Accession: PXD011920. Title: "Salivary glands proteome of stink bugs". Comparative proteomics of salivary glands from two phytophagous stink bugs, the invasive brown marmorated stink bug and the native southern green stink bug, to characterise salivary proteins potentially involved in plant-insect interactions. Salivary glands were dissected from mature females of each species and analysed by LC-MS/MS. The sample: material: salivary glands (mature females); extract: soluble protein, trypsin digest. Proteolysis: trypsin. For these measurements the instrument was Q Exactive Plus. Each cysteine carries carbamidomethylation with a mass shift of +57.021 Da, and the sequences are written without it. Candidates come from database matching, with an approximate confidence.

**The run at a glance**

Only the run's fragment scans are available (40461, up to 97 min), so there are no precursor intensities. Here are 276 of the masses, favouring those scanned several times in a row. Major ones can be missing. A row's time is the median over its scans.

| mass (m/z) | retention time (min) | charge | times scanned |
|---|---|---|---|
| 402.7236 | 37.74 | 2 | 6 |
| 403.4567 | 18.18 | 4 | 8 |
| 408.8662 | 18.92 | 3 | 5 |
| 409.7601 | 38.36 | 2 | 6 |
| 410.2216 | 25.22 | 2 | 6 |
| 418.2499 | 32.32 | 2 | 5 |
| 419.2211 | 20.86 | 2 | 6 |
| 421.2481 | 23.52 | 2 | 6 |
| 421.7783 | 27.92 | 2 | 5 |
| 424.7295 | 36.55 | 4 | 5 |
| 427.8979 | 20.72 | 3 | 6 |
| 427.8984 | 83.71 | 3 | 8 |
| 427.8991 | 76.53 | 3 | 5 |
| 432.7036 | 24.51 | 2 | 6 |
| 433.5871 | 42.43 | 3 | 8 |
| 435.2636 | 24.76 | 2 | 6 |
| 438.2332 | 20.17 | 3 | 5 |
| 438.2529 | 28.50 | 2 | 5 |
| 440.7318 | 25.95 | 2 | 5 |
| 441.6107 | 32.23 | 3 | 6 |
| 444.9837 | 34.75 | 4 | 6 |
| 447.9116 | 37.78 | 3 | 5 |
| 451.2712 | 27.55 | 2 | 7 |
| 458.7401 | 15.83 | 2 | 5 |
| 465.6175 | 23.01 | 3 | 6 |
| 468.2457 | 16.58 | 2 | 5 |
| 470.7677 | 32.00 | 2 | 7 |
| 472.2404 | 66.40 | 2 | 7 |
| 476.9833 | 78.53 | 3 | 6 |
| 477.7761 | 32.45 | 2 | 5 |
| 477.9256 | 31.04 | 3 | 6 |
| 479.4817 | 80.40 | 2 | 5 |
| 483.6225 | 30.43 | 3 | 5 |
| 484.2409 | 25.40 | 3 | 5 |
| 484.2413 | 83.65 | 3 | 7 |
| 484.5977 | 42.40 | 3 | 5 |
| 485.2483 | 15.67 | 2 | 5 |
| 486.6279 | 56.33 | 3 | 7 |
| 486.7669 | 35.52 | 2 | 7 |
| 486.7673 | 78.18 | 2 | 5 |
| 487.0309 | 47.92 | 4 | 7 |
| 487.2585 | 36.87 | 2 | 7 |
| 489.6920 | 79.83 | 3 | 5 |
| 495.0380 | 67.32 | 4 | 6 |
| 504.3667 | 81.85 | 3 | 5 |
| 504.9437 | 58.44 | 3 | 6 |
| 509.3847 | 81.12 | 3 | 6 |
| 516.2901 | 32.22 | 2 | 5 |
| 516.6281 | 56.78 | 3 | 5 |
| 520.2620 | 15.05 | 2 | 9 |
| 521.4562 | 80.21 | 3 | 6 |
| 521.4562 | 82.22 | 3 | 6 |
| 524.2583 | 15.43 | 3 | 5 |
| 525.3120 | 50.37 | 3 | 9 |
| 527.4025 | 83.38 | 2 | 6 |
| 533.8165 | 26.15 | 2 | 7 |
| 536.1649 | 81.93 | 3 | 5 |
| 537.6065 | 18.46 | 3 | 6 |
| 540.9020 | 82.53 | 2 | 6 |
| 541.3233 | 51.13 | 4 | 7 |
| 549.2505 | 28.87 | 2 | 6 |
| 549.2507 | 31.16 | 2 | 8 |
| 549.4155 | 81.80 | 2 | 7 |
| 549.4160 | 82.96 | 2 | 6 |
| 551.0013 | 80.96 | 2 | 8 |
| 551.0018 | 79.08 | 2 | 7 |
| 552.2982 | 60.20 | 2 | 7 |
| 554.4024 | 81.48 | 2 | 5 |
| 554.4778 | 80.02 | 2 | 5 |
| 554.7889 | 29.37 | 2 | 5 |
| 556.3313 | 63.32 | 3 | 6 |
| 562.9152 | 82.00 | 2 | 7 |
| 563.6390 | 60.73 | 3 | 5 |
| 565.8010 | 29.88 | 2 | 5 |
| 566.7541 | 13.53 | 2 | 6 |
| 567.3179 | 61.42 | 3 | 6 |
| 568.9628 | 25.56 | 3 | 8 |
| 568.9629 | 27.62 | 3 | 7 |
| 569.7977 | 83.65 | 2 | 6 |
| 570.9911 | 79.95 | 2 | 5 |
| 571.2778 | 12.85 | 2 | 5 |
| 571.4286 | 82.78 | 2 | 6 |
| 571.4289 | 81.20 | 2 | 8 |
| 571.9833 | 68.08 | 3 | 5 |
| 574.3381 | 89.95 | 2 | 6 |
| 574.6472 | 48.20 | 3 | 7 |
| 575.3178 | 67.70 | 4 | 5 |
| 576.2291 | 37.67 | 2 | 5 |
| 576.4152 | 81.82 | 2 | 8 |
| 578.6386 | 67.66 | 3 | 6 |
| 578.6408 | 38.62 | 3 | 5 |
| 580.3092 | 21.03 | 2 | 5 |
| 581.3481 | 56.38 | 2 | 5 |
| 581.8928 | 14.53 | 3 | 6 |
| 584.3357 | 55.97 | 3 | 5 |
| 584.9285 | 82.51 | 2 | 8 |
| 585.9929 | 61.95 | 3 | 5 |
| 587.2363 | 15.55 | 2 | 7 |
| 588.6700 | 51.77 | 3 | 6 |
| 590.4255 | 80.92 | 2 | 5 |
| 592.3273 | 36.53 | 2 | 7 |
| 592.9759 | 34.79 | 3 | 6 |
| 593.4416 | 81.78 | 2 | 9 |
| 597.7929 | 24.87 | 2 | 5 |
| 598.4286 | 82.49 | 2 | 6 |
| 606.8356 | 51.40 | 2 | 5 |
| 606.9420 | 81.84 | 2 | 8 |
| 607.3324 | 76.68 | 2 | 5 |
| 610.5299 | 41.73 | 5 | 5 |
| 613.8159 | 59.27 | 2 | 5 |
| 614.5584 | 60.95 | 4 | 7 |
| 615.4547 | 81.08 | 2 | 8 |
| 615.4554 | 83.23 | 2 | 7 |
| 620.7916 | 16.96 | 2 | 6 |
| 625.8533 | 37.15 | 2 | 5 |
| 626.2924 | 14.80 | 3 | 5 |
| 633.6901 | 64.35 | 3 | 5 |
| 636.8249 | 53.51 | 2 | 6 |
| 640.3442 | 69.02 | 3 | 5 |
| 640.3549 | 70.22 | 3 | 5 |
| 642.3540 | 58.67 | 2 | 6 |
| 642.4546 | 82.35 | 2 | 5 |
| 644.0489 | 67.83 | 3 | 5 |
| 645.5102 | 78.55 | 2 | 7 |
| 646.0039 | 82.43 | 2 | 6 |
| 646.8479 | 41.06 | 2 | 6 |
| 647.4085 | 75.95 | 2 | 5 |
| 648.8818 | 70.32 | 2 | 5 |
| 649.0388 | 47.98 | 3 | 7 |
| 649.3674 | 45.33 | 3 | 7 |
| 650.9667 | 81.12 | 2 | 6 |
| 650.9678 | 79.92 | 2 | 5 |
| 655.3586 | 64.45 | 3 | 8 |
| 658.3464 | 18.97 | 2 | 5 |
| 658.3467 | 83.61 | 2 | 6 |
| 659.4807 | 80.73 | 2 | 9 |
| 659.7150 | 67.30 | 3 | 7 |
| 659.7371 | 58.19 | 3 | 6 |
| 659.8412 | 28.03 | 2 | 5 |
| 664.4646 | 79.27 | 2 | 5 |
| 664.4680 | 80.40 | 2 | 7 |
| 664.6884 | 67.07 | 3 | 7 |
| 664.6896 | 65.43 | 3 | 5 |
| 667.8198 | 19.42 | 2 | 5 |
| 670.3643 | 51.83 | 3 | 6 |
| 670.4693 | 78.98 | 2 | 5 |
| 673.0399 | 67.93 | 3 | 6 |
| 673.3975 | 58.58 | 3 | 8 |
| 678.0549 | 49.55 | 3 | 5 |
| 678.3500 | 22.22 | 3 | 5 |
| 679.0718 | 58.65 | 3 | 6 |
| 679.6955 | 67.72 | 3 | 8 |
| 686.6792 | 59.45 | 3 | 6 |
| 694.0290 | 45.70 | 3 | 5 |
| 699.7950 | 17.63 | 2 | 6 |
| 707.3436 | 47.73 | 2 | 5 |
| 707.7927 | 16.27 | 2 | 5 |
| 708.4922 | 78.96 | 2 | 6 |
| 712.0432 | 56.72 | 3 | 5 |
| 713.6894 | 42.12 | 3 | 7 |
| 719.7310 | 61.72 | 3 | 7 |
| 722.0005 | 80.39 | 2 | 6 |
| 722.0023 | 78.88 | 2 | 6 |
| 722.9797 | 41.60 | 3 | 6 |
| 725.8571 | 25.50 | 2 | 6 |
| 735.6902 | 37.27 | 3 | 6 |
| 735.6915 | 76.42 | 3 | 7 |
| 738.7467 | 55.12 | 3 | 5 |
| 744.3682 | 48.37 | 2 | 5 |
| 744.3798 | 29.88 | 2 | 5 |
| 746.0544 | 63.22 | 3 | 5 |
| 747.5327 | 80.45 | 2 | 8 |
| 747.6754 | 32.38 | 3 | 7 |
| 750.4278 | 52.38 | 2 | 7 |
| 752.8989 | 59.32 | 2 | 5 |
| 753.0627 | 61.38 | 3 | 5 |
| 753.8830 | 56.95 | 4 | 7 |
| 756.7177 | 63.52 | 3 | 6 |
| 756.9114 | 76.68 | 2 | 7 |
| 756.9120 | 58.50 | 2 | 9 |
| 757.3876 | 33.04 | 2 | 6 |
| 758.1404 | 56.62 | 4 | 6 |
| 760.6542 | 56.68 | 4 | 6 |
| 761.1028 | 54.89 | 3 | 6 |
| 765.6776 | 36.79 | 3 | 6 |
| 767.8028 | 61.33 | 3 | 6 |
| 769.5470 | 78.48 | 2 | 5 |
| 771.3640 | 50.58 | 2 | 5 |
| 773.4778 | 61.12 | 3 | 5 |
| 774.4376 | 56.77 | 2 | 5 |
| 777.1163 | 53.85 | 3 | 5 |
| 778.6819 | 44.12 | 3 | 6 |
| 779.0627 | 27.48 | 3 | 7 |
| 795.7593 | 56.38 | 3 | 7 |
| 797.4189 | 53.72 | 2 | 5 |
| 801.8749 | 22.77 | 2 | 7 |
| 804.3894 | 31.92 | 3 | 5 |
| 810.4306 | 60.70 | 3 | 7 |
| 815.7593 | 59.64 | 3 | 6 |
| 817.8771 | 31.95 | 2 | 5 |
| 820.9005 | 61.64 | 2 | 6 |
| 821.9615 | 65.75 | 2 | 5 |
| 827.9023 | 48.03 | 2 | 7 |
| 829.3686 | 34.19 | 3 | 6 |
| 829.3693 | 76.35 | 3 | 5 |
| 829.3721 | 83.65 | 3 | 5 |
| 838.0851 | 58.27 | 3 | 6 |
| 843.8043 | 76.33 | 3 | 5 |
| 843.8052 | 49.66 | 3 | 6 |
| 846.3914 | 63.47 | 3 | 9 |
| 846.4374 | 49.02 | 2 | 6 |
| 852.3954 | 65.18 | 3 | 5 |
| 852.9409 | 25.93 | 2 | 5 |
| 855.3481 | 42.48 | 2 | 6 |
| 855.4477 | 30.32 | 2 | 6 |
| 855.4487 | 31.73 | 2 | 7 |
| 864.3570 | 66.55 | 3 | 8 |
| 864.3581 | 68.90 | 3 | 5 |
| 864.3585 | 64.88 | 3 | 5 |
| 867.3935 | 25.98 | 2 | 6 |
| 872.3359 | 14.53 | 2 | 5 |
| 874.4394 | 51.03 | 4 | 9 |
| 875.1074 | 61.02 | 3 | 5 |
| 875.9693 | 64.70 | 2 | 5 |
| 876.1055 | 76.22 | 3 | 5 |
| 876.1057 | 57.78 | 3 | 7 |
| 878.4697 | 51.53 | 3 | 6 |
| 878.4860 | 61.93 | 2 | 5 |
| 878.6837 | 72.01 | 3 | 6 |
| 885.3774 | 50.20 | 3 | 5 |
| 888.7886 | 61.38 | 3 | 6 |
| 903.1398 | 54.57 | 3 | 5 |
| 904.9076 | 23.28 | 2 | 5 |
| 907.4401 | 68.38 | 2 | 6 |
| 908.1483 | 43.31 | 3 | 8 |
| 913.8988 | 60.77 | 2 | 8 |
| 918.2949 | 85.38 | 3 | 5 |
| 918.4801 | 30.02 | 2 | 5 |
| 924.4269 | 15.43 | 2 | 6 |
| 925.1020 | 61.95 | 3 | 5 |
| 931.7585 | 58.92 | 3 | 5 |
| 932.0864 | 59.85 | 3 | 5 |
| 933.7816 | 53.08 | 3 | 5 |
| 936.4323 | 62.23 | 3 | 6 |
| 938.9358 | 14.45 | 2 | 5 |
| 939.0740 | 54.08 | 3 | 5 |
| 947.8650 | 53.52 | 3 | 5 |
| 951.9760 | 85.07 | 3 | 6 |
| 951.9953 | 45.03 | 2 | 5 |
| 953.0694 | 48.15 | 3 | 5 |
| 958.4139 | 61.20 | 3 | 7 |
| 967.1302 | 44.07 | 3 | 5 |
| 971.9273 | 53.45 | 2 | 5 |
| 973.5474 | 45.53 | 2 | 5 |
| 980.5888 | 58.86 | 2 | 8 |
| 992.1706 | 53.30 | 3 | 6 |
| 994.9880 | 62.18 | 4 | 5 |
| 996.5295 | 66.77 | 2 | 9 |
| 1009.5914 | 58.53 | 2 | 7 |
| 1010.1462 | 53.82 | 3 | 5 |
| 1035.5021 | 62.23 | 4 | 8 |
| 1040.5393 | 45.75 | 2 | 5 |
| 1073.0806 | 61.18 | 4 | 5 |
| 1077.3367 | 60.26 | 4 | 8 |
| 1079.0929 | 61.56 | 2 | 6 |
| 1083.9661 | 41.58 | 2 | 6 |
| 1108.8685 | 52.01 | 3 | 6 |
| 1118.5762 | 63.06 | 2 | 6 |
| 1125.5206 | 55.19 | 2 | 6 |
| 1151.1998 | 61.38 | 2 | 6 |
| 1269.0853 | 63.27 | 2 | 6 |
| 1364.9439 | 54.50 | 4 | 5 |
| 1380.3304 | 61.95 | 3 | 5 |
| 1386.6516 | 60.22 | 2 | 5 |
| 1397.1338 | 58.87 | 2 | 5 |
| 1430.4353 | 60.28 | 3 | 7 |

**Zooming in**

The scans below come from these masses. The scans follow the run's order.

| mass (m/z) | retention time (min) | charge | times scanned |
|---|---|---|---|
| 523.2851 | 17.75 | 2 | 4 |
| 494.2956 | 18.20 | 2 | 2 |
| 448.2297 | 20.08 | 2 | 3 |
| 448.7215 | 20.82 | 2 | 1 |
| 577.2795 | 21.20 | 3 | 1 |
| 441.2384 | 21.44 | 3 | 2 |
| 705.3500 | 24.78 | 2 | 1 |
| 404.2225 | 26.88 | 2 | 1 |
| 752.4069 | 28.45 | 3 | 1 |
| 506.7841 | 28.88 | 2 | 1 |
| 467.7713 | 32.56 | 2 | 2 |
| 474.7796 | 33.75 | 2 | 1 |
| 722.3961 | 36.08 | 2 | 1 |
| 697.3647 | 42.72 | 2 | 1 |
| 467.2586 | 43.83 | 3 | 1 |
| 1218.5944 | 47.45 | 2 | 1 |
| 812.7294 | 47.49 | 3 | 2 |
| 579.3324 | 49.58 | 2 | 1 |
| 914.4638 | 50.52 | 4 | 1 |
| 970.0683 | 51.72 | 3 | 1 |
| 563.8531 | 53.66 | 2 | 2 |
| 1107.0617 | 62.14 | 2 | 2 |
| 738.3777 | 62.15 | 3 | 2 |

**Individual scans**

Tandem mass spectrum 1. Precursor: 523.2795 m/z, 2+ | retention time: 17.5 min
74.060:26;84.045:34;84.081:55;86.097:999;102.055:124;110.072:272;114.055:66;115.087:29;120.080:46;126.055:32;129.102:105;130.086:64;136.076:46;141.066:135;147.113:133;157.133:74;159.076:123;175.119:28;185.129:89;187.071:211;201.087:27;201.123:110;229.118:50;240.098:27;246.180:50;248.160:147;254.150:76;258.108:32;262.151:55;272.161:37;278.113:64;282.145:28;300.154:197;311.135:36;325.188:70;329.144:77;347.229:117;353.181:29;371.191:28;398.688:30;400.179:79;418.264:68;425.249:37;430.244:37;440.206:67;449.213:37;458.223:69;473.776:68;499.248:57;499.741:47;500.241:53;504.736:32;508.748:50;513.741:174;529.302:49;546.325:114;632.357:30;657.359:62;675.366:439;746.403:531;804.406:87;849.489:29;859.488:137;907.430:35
Marked peaks: {"147.11": "y1", "248.16": "y2", "347.23": "y3", "418.26": "y4", "546.33": "y5", "675.37": "y6", "746.40": "y7", "859.49": "y8", "430.24": "y8²⁺", "187.07": "b2", "300.15": "b3", "371.19": "b4", "129.10": "y1-H2O", "130.09": "y1-NH3", "529.30": "y5-NH3", "657.36": "y6-H2O", "282.15": "b3-H2O", "353.18": "b4-H2O", "159.08": "a2", "272.16": "a3", "157.13": "int. LA-CO", "185.13": "int. LA", "201.09": "int. AE", "201.12": "int. VT", "229.12": "int. DL", "240.10": "int. EQ-H2O", "258.11": "int. EQ", "311.14": "int. AEQ-H2O", "329.14": "int. AEQ", "400.18": "int. AEQA", "74.06": "Imm-T", "84.05": "Imm-E-H2O", "84.08": "Imm-K-NH3", "86.10": "Imm-L/I", "102.06": "Imm-E"}
Possible sequences: {"ADLAEQAVTK": "98%"}

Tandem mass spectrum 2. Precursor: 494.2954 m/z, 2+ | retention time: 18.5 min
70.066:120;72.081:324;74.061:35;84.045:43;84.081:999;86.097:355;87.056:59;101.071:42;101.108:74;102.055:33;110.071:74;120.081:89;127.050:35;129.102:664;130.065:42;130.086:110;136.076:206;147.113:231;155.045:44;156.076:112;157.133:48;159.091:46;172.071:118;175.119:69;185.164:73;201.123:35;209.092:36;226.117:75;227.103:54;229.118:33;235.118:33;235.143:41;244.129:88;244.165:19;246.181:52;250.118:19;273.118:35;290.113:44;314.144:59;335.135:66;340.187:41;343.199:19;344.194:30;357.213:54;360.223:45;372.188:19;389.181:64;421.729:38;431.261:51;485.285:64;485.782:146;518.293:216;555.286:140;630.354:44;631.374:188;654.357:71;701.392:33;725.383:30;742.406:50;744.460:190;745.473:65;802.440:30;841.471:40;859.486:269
Marked peaks: {"147.11": "y1", "246.18": "y2", "360.22": "y3", "431.26": "y4", "518.29": "y5", "631.37": "y6", "744.46": "y7", "859.49": "y8", "244.13": "b2", "357.21": "b3", "742.41": "b7", "841.47": "b8", "129.10": "y1-H2O", "130.09": "y1-NH3", "343.20": "y3-NH3", "226.12": "b2-H2O", "227.10": "b2-NH3", "340.19": "b3-NH3", "725.38": "b7-NH3", "101.11": "a1", "485.29": "precursor-H2O²⁺", "485.78": "precursor-NH3²⁺", "201.12": "int. LS", "229.12": "int. DL", "273.12": "int. SAN", "372.19": "int. SANV", "72.08": "Imm-V", "84.08": "Imm-K-NH3", "86.10": "Imm-L/I", "87.06": "Imm-N"}
Possible sequences: {"KDLLSANVK": "99%"}

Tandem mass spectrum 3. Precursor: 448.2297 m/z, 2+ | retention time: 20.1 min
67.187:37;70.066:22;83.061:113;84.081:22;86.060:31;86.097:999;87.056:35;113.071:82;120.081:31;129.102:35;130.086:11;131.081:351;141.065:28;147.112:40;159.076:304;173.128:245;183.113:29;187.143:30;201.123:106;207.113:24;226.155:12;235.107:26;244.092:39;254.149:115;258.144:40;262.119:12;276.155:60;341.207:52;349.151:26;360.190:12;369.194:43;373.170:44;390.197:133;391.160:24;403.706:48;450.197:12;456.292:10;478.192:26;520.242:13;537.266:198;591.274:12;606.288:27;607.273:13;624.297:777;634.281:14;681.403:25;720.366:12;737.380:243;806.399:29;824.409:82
Marked peaks: {"147.11": "y1", "276.16": "y2", "390.20": "y3", "537.27": "y4", "624.30": "y5", "201.12": "b2", "129.10": "y1-H2O", "130.09": "y1-NH3", "258.14": "y2-H2O", "373.17": "y3-NH3", "520.24": "y4-NH3", "606.29": "y5-H2O", "607.27": "y5-NH3", "183.11": "b2-H2O", "254.15": "b3-H2O", "173.13": "a2", "131.08": "int. SA-CO", "141.07": "int. SA-H2O", "159.08": "int. SA", "207.11": "int. SF-CO", "235.11": "int. SF", "244.09": "int. NE", "262.12": "int. FN", "349.15": "int. SFN", "391.16": "int. FNE", "478.19": "int. SFNE", "84.08": "Imm-K-NH3", "86.10": "Imm-L/I", "87.06": "Imm-N", "120.08": "Imm-F"}
Possible sequences: {"ISASFNEK": "99%"}

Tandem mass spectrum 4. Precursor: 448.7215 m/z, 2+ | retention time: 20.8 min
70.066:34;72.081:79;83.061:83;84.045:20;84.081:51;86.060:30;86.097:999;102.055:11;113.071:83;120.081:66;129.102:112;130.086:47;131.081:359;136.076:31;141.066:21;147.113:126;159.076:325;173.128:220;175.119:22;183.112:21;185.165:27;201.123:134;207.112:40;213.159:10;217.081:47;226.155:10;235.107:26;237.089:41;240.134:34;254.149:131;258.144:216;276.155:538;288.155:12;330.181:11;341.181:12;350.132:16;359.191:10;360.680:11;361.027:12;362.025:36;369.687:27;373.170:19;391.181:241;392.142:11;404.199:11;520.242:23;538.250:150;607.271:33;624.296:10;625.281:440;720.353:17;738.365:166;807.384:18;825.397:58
Compared with scan 3, this peptide measures about 0.98 Da heavier. Recurring here: scan 3's b2, y1 and y2. Moved by the same mass: scan 3's y3 to 391.18, y4 to 538.25, y5 to 625.28.
Marked peaks: {"147.11": "y1", "276.16": "y2", "391.18": "y3", "538.25": "y4", "625.28": "y5", "201.12": "b2", "359.19": "b4", "129.10": "y1-H2O", "130.09": "y1-NH3", "258.14": "y2-H2O", "373.17": "y3-H2O", "520.24": "y4-H2O", "607.27": "y5-H2O", "183.11": "b2-H2O", "254.15": "b3-H2O", "341.18": "b4-H2O", "173.13": "a2", "131.08": "int. SA-CO", "141.07": "int. SA-H2O", "159.08": "int. SA", "207.11": "int. SF-CO", "235.11": "int. SF", "350.13": "int. SFN[Deamidated]", "392.14": "int. FN[Deamidated]E", "84.05": "Imm-E-H2O", "84.08": "Imm-K-NH3", "86.10": "Imm-L/I", "102.06": "Imm-E", "120.08": "Imm-F"}
Possible sequences: {"ISASFN[Deamidated]EK": "99%"}

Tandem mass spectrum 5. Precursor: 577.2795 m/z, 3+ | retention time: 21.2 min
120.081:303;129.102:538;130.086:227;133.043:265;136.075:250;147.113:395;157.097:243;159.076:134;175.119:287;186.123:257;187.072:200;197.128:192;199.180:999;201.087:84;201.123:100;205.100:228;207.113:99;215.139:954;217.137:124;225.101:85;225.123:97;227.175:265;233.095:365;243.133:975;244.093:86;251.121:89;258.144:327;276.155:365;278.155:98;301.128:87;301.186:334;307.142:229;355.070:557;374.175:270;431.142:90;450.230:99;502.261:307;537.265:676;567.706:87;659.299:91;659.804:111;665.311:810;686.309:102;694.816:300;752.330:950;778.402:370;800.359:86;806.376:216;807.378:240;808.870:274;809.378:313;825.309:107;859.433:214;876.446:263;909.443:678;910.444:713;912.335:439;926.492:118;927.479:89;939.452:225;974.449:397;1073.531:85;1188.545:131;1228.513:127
Marked peaks: {"147.11": "y1", "276.16": "y2", "859.43": "y7", "974.45": "y8", "1073.53": "y9", "537.27": "y9²⁺", "1188.55": "y10", "659.30": "y11²⁺", "694.82": "y12²⁺", "752.33": "y13²⁺", "808.87": "y14²⁺", "227.18": "b2", "129.10": "y1-H2O", "130.09": "y1-NH3", "258.14": "y2-H2O", "686.31": "y12-NH3²⁺", "800.36": "y14-NH3²⁺", "199.18": "a2", "431.14": "int. DAED", "659.80": "y11²⁺+i", "809.38": "y14²⁺+i"}
Possible sequences: {"LLDAEDVDTNRPDEK": "99%"}

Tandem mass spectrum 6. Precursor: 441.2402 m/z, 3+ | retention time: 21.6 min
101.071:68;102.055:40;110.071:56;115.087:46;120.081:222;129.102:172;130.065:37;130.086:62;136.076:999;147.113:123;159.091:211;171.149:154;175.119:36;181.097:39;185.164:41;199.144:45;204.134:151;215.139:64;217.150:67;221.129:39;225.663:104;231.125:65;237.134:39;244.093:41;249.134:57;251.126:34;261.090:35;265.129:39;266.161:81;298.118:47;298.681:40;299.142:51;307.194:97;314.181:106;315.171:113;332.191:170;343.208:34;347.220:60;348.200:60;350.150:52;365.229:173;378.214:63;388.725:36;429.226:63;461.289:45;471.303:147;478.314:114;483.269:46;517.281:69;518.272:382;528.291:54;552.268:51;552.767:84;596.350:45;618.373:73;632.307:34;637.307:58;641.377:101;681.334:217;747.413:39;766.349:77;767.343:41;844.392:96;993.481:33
Marked peaks: {"147.11": "y1", "204.13": "y2", "332.19": "y3", "518.27": "y4", "681.33": "y5", "844.39": "y6", "266.16": "b2", "365.23": "b3", "478.31": "b4", "641.38": "b5", "129.10": "y1-H2O", "130.09": "y1-NH3", "314.18": "y3-H2O", "251.13": "y4-NH3²⁺", "249.13": "b2-NH3", "347.22": "b3-H2O", "348.20": "b3-NH3", "461.29": "b4-NH3", "237.13": "int. HV", "350.15": "int. YW", "101.07": "Imm-Q", "110.07": "Imm-H", "136.08": "Imm-Y", "159.09": "Imm-W"}
Possible sequences: {"KHVIYYWQGK": "99%"}

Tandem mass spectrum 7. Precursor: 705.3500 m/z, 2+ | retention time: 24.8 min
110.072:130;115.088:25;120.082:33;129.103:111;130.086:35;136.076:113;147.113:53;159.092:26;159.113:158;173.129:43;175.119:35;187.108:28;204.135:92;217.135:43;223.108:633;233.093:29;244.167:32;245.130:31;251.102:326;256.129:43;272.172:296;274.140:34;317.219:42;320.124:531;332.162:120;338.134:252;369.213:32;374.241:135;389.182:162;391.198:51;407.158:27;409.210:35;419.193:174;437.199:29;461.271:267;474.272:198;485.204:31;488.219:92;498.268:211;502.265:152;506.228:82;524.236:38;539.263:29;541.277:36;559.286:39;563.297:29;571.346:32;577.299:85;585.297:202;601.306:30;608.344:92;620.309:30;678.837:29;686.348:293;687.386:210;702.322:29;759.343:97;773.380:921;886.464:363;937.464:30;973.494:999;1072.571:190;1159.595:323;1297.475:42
Marked peaks: {"175.12": "y1", "272.17": "y2", "498.27": "y4", "585.30": "y5", "686.35": "y6", "773.38": "y7", "886.46": "y8", "973.49": "y9", "1072.57": "y10", "1159.60": "y11", "251.10": "b2", "338.13": "b3", "437.20": "b4", "524.24": "b5", "233.09": "b2-H2O", "320.12": "b3-H2O", "419.19": "b4-H2O", "506.23": "b5-H2O", "223.11": "a2", "409.21": "a4", "159.11": "int. SV-CO", "187.11": "int. SV", "256.13": "int. SVS-H2O", "274.14": "int. SVS", "136.08": "Imm-Y"}
Possible sequences: {"SYSVSISTSPEPR": "99%"}

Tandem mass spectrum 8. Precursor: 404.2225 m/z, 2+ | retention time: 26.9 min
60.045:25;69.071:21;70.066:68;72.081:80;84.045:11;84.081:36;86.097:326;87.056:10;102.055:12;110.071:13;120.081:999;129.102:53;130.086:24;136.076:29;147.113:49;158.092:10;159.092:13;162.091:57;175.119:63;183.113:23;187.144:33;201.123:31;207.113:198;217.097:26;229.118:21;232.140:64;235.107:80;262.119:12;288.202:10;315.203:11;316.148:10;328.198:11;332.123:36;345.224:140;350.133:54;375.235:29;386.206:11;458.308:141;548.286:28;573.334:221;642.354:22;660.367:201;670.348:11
Marked peaks: {"175.12": "y1", "232.14": "y2", "345.22": "y3", "458.31": "y4", "573.33": "y5", "660.37": "y6", "235.11": "b2", "350.13": "b3", "158.09": "y1-NH3", "328.20": "y3-NH3", "642.35": "y6-H2O", "217.10": "b2-H2O", "332.12": "b3-H2O", "207.11": "a2", "201.12": "int. DI-CO", "229.12": "int. DI", "316.15": "int. SDI", "60.05": "Imm-S", "86.10": "Imm-L/I", "120.08": "Imm-F"}
Possible sequences: {"FSDILGR": "99%"}

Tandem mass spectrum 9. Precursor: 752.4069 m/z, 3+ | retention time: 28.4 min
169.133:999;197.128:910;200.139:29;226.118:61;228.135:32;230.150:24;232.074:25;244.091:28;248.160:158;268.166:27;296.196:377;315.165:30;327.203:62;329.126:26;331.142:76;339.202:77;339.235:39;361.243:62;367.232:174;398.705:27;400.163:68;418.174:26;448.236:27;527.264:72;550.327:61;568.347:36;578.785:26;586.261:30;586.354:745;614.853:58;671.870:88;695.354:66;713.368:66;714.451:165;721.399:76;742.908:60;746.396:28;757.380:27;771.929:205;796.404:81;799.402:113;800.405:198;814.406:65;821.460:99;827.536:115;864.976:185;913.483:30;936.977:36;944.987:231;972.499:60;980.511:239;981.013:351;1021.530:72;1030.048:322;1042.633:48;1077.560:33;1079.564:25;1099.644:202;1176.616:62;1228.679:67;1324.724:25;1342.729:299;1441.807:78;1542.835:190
Marked peaks: {"248.16": "y2", "361.24": "y3", "586.35": "y5", "714.45": "y6", "827.54": "y7", "1042.63": "y9", "1099.64": "y10", "550.33": "y10²⁺", "1228.68": "y11", "614.85": "y11²⁺", "1342.73": "y12", "671.87": "y12²⁺", "1441.81": "y13", "721.40": "y13²⁺", "1542.84": "y14", "771.93": "y14²⁺", "821.46": "y15²⁺", "864.98": "y16²⁺", "944.99": "y17²⁺", "980.51": "y18²⁺", "1030.05": "y19²⁺", "1079.56": "y20²⁺", "197.13": "b2", "296.20": "b3", "367.23": "b4", "527.26": "b5", "713.37": "b7", "814.41": "b8", "913.48": "b9", "230.15": "y2-H2O", "568.35": "y5-H2O", "1324.72": "y12-H2O", "1021.53": "y19-NH3²⁺", "695.35": "b7-H2O", "796.40": "b8-H2O", "169.13": "a2", "746.40": "precursor-H2O³⁺", "226.12": "int. PQ", "232.07": "int. AC", "244.09": "int. NE", "315.17": "int. TVN", "331.14": "int. VAC", "339.20": "int. PQI", "418.17": "int. VACS", "981.01": "y18²⁺+i"}
Possible sequences: {"PVVACSVTVNEGSQLKPQITK": "99%"}

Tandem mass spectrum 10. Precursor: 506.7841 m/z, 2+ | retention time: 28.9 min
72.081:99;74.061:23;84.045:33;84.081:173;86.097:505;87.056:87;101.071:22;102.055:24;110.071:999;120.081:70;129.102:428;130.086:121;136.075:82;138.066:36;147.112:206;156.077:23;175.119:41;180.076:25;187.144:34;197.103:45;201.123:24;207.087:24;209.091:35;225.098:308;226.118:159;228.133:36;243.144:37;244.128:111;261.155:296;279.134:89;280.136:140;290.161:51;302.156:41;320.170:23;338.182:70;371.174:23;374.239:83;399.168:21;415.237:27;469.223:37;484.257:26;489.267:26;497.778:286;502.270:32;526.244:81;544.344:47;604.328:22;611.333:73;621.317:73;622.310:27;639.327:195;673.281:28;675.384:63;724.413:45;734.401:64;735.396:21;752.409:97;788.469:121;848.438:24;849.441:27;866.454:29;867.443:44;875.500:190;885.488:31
Marked peaks: {"147.11": "y1", "261.16": "y2", "374.24": "y3", "544.34": "y5", "675.38": "y6", "788.47": "y7", "875.50": "y8", "225.10": "b2", "338.18": "b3", "469.22": "b4", "526.24": "b5", "639.33": "b6", "320.17": "b6²⁺", "752.41": "b7", "866.45": "b8", "129.10": "y1-H2O", "130.09": "y1-NH3", "243.14": "y2-H2O", "244.13": "y2-NH3", "207.09": "b2-H2O", "621.32": "b6-H2O", "734.40": "b7-H2O", "848.44": "b8-H2O", "197.10": "a2", "611.33": "a6", "724.41": "a7", "497.78": "precursor-H2O²⁺", "201.12": "int. SL", "228.13": "int. LN", "415.24": "int. LMGL", "84.08": "Imm-K-NH3", "86.10": "Imm-L/I", "87.06": "Imm-N", "110.07": "Imm-H"}
Possible sequences: {"HSLMGLLNK": "99%"}

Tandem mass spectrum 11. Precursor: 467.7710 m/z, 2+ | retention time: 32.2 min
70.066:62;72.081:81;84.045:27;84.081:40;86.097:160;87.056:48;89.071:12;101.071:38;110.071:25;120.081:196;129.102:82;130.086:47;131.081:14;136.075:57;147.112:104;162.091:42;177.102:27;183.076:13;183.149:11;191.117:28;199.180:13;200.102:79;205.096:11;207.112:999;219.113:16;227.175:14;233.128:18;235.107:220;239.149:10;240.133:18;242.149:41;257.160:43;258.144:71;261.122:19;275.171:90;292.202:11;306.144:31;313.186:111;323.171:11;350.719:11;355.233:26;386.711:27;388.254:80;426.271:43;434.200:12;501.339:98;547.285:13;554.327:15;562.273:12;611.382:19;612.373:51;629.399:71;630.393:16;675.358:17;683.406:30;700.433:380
Marked peaks: {"147.11": "y1", "275.17": "y2", "388.25": "y3", "501.34": "y4", "629.40": "y5", "700.43": "y6", "350.72": "y6²⁺", "235.11": "b2", "306.14": "b3", "434.20": "b4", "547.29": "b5", "129.10": "y1-H2O", "130.09": "y1-NH3", "257.16": "y2-H2O", "258.14": "y2-NH3", "612.37": "y5-NH3", "683.41": "y6-NH3", "207.11": "a2", "191.12": "int. FA-CO", "199.18": "int. LL-CO", "200.10": "int. AQ", "219.11": "int. FA", "227.18": "int. LL", "242.15": "int. QL", "313.19": "int. AQL", "355.23": "int. QLL", "426.27": "int. AQLL", "84.05": "Imm-Q-NH3", "84.08": "Imm-K-NH3", "86.10": "Imm-L/I", "101.07": "Imm-Q", "120.08": "Imm-F"}
Possible sequences: {"SFAQLLQK": "99%"}

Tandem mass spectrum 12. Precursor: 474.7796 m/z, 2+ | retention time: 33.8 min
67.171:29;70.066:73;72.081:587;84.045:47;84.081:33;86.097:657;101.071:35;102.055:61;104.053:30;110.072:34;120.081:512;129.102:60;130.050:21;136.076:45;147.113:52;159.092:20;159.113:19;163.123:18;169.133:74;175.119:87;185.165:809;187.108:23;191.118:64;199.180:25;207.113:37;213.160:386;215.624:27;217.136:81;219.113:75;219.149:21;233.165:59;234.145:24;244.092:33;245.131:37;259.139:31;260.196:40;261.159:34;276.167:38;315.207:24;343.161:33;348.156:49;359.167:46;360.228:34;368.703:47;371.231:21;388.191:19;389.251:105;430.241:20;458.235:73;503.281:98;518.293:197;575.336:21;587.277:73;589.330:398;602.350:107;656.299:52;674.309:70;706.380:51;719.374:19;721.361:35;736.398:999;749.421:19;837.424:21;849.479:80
Marked peaks: {"175.12": "y1", "276.17": "y2", "389.25": "y3", "518.29": "y4", "589.33": "y5", "736.40": "y6", "368.70": "y6²⁺", "849.48": "y7", "213.16": "b2", "360.23": "b3", "259.14": "y2-NH3", "719.37": "y6-NH3", "185.17": "a2", "191.12": "int. FA-CO", "219.11": "int. FA", "233.17": "int. LF-CO", "261.16": "int. LF", "348.16": "int. FAE", "72.08": "Imm-V", "84.05": "Imm-E-H2O", "86.10": "Imm-L/I", "102.06": "Imm-E", "120.08": "Imm-F"}
Possible sequences: {"VLFAEITR": "90%", "VLFAELTR": "5%"}
I/L variants: identical fragment masses.

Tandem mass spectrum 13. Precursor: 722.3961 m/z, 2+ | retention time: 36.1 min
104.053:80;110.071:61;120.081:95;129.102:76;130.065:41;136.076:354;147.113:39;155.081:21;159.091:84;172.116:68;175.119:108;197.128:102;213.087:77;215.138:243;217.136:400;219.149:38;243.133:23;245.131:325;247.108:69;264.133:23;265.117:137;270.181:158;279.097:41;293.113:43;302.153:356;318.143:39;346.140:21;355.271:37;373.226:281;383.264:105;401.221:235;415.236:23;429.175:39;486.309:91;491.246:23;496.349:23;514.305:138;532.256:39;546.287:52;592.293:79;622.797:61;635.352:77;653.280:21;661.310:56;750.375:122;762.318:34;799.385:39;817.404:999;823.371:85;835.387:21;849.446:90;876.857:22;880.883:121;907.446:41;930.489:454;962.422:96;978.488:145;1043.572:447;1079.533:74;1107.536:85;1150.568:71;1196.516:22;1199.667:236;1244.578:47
Marked peaks: {"147.11": "y1", "491.25": "y4", "592.29": "y5", "817.40": "y7", "930.49": "y8", "1043.57": "y9", "1199.67": "y11", "245.13": "b2", "302.15": "b3", "401.22": "b4", "514.31": "b5", "129.10": "y1-H2O", "217.14": "a2", "373.23": "a4", "486.31": "a5", "270.18": "int. LGV", "383.26": "int. LGVI", "104.05": "Imm-M"}
Possible sequences: {"MLGVILPQTQSEK": "99%"}

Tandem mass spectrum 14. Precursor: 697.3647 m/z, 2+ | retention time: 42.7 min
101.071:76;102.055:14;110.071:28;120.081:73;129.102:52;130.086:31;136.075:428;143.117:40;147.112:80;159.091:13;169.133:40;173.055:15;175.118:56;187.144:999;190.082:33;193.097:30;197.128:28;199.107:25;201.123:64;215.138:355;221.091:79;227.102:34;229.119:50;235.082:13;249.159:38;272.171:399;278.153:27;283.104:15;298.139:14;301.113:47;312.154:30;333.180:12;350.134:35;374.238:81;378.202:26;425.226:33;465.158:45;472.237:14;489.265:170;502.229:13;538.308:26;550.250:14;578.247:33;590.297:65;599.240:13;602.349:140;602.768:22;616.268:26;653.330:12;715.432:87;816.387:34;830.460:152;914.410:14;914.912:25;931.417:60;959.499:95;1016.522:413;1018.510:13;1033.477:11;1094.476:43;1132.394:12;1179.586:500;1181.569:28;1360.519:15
Marked peaks: {"147.11": "y1", "374.24": "y3", "489.27": "y4", "602.35": "y5", "715.43": "y6", "830.46": "y7", "959.50": "y8", "1016.52": "y9", "1179.59": "y10", "590.30": "y10²⁺", "215.14": "b2", "378.20": "b3", "129.10": "y1-H2O", "130.09": "y1-NH3", "472.24": "y4-NH3", "197.13": "b2-H2O", "187.14": "a2", "193.10": "int. YG-CO", "201.12": "int. DL-CO", "221.09": "int. YG", "229.12": "int. DL", "350.13": "int. YGE", "465.16": "int. YGED", "102.06": "Imm-E", "136.08": "Imm-Y"}
Possible sequences: {"TLYGEDLIDNLK": "99%"}

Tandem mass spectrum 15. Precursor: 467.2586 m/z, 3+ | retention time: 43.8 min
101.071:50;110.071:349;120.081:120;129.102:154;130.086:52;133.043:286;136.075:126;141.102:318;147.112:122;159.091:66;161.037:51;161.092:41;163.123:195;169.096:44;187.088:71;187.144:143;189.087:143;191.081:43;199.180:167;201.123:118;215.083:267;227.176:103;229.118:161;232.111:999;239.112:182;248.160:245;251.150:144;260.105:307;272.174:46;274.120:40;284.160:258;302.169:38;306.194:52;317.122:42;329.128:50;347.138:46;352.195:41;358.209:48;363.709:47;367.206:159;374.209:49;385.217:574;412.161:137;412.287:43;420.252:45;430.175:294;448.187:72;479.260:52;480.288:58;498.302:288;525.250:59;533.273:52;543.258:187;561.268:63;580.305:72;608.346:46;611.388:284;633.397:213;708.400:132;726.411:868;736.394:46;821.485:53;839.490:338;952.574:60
Marked peaks: {"147.11": "y1", "248.16": "y2", "385.22": "y3", "498.30": "y4", "611.39": "y5", "306.19": "y5²⁺", "726.41": "y6", "363.71": "y6²⁺", "839.49": "y7", "420.25": "y7²⁺", "952.57": "y8", "260.11": "b2", "347.14": "b3", "448.19": "b4", "561.27": "b5", "129.10": "y1-H2O", "130.09": "y1-NH3", "367.21": "y3-H2O", "480.29": "y4-H2O", "708.40": "y6-H2O", "821.49": "y7-H2O", "329.13": "b3-H2O", "430.18": "b4-H2O", "543.26": "b5-H2O", "133.04": "a1", "232.11": "a2", "533.27": "a5", "161.09": "int. ST-CO", "189.09": "int. ST", "199.18": "int. LL-CO", "201.12": "int. LD-CO", "227.18": "int. LL", "229.12": "int. LD", "239.11": "int. HT", "251.15": "int. IH", "284.16": "int. STL-H2O", "302.17": "int. STL", "352.20": "int. IHT", "479.26": "int. DLIH", "110.07": "Imm-H"}
Possible sequences: {"CVSTLLDLIHTK": "99%"}

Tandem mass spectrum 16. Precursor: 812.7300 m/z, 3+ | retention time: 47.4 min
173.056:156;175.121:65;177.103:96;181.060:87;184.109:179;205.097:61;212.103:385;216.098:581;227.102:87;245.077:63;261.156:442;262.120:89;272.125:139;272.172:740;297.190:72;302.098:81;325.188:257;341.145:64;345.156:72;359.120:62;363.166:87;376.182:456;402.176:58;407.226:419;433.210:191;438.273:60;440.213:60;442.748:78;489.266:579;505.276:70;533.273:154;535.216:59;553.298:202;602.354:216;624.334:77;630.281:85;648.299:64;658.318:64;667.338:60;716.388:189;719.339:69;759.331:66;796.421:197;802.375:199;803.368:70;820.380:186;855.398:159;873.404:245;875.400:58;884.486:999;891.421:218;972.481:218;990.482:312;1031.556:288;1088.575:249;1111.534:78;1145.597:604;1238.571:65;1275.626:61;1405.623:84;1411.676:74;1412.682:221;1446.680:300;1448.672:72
Marked peaks: {"261.16": "y2", "376.18": "y3", "489.27": "y4", "602.35": "y5", "716.39": "y6", "407.23": "y7²⁺", "884.49": "y8", "442.75": "y8²⁺", "1031.56": "y9", "1088.58": "y10", "1145.60": "y11", "1446.68": "y14", "216.10": "b2", "363.17": "b3", "533.27": "b5", "648.30": "b6", "719.34": "b7", "820.38": "b8", "891.42": "b9", "990.48": "b10", "1405.62": "b15", "796.42": "y7-NH3", "345.16": "b3-H2O", "402.18": "b4-H2O", "630.28": "b6-H2O", "802.38": "b8-H2O", "803.37": "b8-NH3", "873.40": "b9-H2O", "972.48": "b10-H2O", "505.28": "a5", "173.06": "int. GD", "177.10": "int. FG-CO", "184.11": "int. PN-CO", "205.10": "int. FG", "212.10": "int. PN", "245.08": "int. DE", "262.12": "int. GGF", "272.13": "int. VGD", "302.10": "int. GDE", "325.19": "int. PNI", "359.12": "int. GDEG", "433.21": "int. FGLD", "438.27": "int. PNIL", "553.30": "int. PNILD", "667.34": "int. PNILDN"}
Possible sequences: {"SQFGLDATAVGDEGGFAPNILDNK": "99%"}

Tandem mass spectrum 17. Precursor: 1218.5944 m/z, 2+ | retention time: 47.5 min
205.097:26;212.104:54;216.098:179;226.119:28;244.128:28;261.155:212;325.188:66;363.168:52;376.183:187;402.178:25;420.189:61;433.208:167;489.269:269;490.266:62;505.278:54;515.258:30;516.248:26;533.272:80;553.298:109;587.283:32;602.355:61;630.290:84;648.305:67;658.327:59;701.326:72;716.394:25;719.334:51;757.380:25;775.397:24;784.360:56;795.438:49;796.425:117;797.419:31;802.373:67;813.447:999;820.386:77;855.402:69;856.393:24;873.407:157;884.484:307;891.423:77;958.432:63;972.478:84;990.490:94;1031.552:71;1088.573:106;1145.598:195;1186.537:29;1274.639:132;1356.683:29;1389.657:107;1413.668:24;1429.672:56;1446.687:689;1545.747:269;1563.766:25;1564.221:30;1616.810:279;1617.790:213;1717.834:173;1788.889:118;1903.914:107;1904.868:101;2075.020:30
Same neutral mass as scan 16, at another charge and at about the same time. The peaks in common include that scan's y4, y5, y6, y8, y9, y10, y11 and y14.
Marked peaks: {"261.16": "y2", "376.18": "y3", "489.27": "y4", "602.36": "y5", "716.39": "y6", "813.45": "y7", "884.48": "y8", "1031.55": "y9", "1088.57": "y10", "1145.60": "y11", "1274.64": "y12", "1389.66": "y13", "1446.69": "y14", "1545.75": "y15", "1616.81": "y16", "1717.83": "y17", "1788.89": "y18", "1903.91": "y19", "216.10": "b2", "363.17": "b3", "420.19": "b4", "533.27": "b5", "648.31": "b6", "719.33": "b7", "820.39": "b8", "891.42": "b9", "990.49": "b10", "244.13": "y2-NH3", "795.44": "y7-H2O", "796.43": "y7-NH3", "1429.67": "y14-NH3", "402.18": "b4-H2O", "515.26": "b5-H2O", "516.25": "b5-NH3", "630.29": "b6-H2O", "701.33": "b7-H2O", "802.37": "b8-H2O", "873.41": "b9-H2O", "972.48": "b10-H2O", "505.28": "a5", "205.10": "int. FG", "212.10": "int. PN", "325.19": "int. PNI", "433.21": "int. FGLD", "553.30": "int. PNILD"}
Possible sequences: {"SQFGLDATAVGDEGGFAPNILDNK": "90%"}

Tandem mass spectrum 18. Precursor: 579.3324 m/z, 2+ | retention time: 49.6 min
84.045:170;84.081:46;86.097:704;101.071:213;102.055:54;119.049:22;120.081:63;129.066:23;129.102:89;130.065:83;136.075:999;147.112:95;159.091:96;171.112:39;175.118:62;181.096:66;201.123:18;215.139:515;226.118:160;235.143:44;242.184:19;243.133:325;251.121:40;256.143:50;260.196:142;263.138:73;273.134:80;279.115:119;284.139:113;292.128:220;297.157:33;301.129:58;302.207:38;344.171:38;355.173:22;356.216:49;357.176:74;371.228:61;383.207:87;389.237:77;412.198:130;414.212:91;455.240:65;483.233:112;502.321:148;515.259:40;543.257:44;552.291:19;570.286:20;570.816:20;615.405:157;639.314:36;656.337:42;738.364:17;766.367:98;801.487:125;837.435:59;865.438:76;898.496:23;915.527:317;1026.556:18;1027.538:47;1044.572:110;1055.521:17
Marked peaks: {"147.11": "y1", "260.20": "y2", "389.24": "y3", "502.32": "y4", "615.41": "y5", "801.49": "y6", "915.53": "y7", "1044.57": "y8", "243.13": "b2", "357.18": "b3", "543.26": "b4", "656.34": "b5", "129.10": "y1-H2O", "242.18": "y2-H2O", "371.23": "y3-H2O", "898.50": "y7-NH3", "1026.56": "y8-H2O", "1027.54": "y8-NH3", "639.31": "b5-NH3", "215.14": "a2", "515.26": "a4", "570.82": "precursor-NH3²⁺", "273.13": "int. NW-CO", "301.13": "int. NW", "356.22": "int. LLE", "414.21": "int. NWL", "84.05": "Imm-E-H2O", "84.08": "Imm-K-NH3", "86.10": "Imm-L/I", "102.06": "Imm-E", "159.09": "Imm-W"}
Possible sequences: {"LENWLLELK": "99%"}

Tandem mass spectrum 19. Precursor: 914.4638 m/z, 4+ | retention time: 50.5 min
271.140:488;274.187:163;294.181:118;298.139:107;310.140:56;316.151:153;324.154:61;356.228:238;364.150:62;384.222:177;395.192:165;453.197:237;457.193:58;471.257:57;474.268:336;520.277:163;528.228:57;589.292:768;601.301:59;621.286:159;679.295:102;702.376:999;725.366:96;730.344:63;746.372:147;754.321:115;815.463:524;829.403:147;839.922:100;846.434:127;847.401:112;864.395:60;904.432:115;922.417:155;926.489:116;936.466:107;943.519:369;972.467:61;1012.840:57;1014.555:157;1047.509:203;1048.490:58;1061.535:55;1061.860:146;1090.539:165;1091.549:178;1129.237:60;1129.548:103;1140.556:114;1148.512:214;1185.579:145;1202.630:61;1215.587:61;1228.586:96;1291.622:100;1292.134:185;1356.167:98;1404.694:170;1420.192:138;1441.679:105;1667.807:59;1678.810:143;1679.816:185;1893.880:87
Marked peaks: {"274.19": "y2", "474.27": "y4", "589.29": "y5", "702.38": "y6", "815.46": "y7", "943.52": "y8", "1014.56": "y9", "1202.63": "y11", "1678.81": "y15", "839.92": "y15²⁺", "1091.55": "y19²⁺", "1291.62": "y23²⁺", "936.47": "y25³⁺", "1061.54": "y28³⁺", "1090.54": "y29³⁺", "271.14": "b3", "384.22": "b4", "471.26": "b5", "846.43": "b8", "926.49": "y8-NH3", "601.30": "b6-NH3", "730.34": "b7-NH3", "829.40": "b8-NH3", "356.23": "a4", "364.15": "int. SFE", "1292.13": "y23²⁺+i", "1679.82": "y15+i"}
Possible sequences: {"VGNLSFEVPKPGDMVFEKPYSESTAQLIDAEVR with an M+2 precursor": "90%"}

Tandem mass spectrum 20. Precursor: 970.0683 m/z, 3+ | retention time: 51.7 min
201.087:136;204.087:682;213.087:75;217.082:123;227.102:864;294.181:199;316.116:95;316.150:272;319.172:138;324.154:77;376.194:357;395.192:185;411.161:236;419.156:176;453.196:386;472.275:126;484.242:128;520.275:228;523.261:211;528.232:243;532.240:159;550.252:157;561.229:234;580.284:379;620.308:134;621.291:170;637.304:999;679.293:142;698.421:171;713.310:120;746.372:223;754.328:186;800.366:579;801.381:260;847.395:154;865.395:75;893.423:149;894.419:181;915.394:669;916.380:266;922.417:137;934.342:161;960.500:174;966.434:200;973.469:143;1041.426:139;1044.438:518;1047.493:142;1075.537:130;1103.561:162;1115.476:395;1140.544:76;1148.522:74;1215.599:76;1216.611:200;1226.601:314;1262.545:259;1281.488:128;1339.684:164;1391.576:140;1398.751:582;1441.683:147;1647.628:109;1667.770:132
Marked peaks: {"319.17": "y3", "376.19": "y4", "523.26": "y5", "580.28": "y6", "637.30": "y7", "800.37": "y8", "915.39": "y9", "1044.44": "y10", "1115.48": "y11", "1262.55": "y12", "1391.58": "y13", "550.25": "b5", "713.31": "b6", "419.16": "b4-H2O", "532.24": "b5-H2O", "316.12": "int. AED", "561.23": "int. PSNFD"}
Possible sequences: {"GYSELYDPSNFDEEFAEDYGGFGSGR": "99%"}

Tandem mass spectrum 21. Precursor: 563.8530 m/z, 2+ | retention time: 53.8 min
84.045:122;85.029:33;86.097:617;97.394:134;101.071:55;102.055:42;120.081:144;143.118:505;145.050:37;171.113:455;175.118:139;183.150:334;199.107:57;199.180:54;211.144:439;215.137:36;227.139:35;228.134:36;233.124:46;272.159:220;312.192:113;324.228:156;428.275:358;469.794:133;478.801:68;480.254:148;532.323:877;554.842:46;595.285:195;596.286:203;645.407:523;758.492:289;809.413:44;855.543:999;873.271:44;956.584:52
Marked peaks: {"175.12": "y1", "532.32": "y4", "645.41": "y5", "758.49": "y6", "855.54": "y7", "428.28": "y7²⁺", "956.58": "y8", "478.80": "y8²⁺", "171.11": "b2", "272.16": "b3", "469.79": "y8-H2O²⁺", "143.12": "a2", "554.84": "precursor-H2O²⁺", "183.15": "int. PI-CO", "199.11": "int. TP", "211.14": "int. PI", "215.14": "int. IT", "312.19": "int. ITP", "324.23": "int. PIL", "86.10": "Imm-L/I", "120.08": "Imm-F"}
Possible sequences: {"GITPILPIFR": "99%"}

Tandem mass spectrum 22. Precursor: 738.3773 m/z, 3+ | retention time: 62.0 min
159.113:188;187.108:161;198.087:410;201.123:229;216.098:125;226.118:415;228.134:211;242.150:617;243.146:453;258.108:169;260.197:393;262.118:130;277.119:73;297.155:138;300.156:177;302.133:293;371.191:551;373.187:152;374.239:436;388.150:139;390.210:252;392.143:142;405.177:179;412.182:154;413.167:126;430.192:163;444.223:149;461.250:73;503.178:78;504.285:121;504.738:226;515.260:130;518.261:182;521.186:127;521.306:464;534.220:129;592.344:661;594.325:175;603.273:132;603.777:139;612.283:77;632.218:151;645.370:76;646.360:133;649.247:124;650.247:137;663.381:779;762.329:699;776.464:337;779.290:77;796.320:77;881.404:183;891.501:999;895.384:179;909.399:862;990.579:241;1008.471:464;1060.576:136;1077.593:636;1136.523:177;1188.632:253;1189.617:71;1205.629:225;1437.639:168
Marked peaks: {"260.20": "y2", "374.24": "y3", "521.31": "y4", "592.34": "y5", "663.38": "y6", "776.46": "y7", "891.50": "y8", "1077.59": "y10", "242.15": "b2", "371.19": "b3", "518.26": "b4", "762.33": "b6", "909.40": "b7", "1008.47": "b8", "1136.52": "b9", "1437.64": "b12", "504.29": "y4-NH3", "646.36": "y6-NH3", "1060.58": "y10-NH3", "1188.63": "y11-NH3", "594.33": "y11-H2O²⁺", "881.40": "a7", "159.11": "int. SV-CO", "187.11": "int. SV", "198.09": "int. QS-H2O", "216.10": "int. QS", "228.13": "int. VQ", "243.15": "int. NK", "258.11": "int. QE", "262.12": "int. FN", "277.12": "int. EF", "300.16": "int. DIA", "302.13": "int. SVD", "390.21": "int. FNK", "392.14": "int. FED", "405.18": "int. QEF", "430.19": "int. QSVD", "461.25": "int. AFNK", "521.19": "int. EFED", "534.22": "int. QEFE"}
Possible sequences: {"IQEFEDFVQSVDIAAFNKI": "99%"}

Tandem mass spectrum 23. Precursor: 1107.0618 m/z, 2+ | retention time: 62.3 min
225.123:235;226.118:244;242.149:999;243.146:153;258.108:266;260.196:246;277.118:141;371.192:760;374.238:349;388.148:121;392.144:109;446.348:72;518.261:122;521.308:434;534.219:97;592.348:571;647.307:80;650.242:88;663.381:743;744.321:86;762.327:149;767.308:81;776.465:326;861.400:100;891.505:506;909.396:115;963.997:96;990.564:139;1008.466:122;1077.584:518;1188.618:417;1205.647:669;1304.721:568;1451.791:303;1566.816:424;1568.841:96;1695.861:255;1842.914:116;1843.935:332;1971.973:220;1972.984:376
The same neutral mass as scan 22, in a different charge state and at about the same time. Shared peaks include scan 22's y2, y3, y4, y5, y6, y7, y8 and y10.
Marked peaks: {"260.20": "y2", "374.24": "y3", "521.31": "y4", "592.35": "y5", "663.38": "y6", "776.47": "y7", "891.51": "y8", "990.56": "y9", "1077.58": "y10", "1205.65": "y11", "1304.72": "y12", "1451.79": "y13", "1566.82": "y14", "1695.86": "y15", "1842.91": "y16", "1971.97": "y17", "242.15": "b2", "371.19": "b3", "518.26": "b4", "647.31": "b5", "762.33": "b6", "909.40": "b7", "1008.47": "b8", "1188.62": "y11-NH3", "225.12": "b2-NH3", "744.32": "b6-H2O", "243.15": "int. NK", "258.11": "int. QE", "277.12": "int. EF", "392.14": "int. FED", "534.22": "int. QEFE", "1972.98": "y17+i"}
Possible sequences: {"IQEFEDFVQSVDIAAFNKI": "99%"}

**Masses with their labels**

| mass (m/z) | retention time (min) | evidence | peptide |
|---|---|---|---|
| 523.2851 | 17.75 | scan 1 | ADLAEQAVTK |
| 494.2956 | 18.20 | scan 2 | KDLLSANVK |
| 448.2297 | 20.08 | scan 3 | ISASFNEK |
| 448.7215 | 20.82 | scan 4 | ISASFN[Deamidated]EK |
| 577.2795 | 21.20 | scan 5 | LLDAEDVDTNRPDEK |
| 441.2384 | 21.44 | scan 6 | KHVIYYWQGK |
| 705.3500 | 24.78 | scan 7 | SYSVSISTSPEPR |
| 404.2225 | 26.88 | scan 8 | FSDILGR |
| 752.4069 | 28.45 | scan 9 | PVVACSVTVNEGSQLKPQITK |
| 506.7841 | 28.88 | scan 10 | HSLMGLLNK |
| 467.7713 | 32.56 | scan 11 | SFAQLLQK |
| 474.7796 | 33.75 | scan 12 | VLFAEITR |
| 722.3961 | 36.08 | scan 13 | MLGVILPQTQSEK |
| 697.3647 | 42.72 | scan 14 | TLYGEDLIDNLK |
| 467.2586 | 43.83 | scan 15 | CVSTLLDLIHTK |
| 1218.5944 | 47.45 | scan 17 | SQFGLDATAVGDEGGFAPNILDNK |
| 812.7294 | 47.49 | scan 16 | SQFGLDATAVGDEGGFAPNILDNK |
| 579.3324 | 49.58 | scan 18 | LENWLLELK |
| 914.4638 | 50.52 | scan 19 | VGNLSFEVPKPGDMVFEKPYSESTAQLIDAEVR with an M+2 precursor |
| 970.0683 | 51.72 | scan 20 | GYSELYDPSNFDEEFAEDYGGFGSGR |
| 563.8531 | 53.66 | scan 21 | GITPILPIFR |
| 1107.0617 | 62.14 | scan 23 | IQEFEDFVQSVDIAAFNKI |
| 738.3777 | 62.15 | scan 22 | IQEFEDFVQSVDIAAFNKI |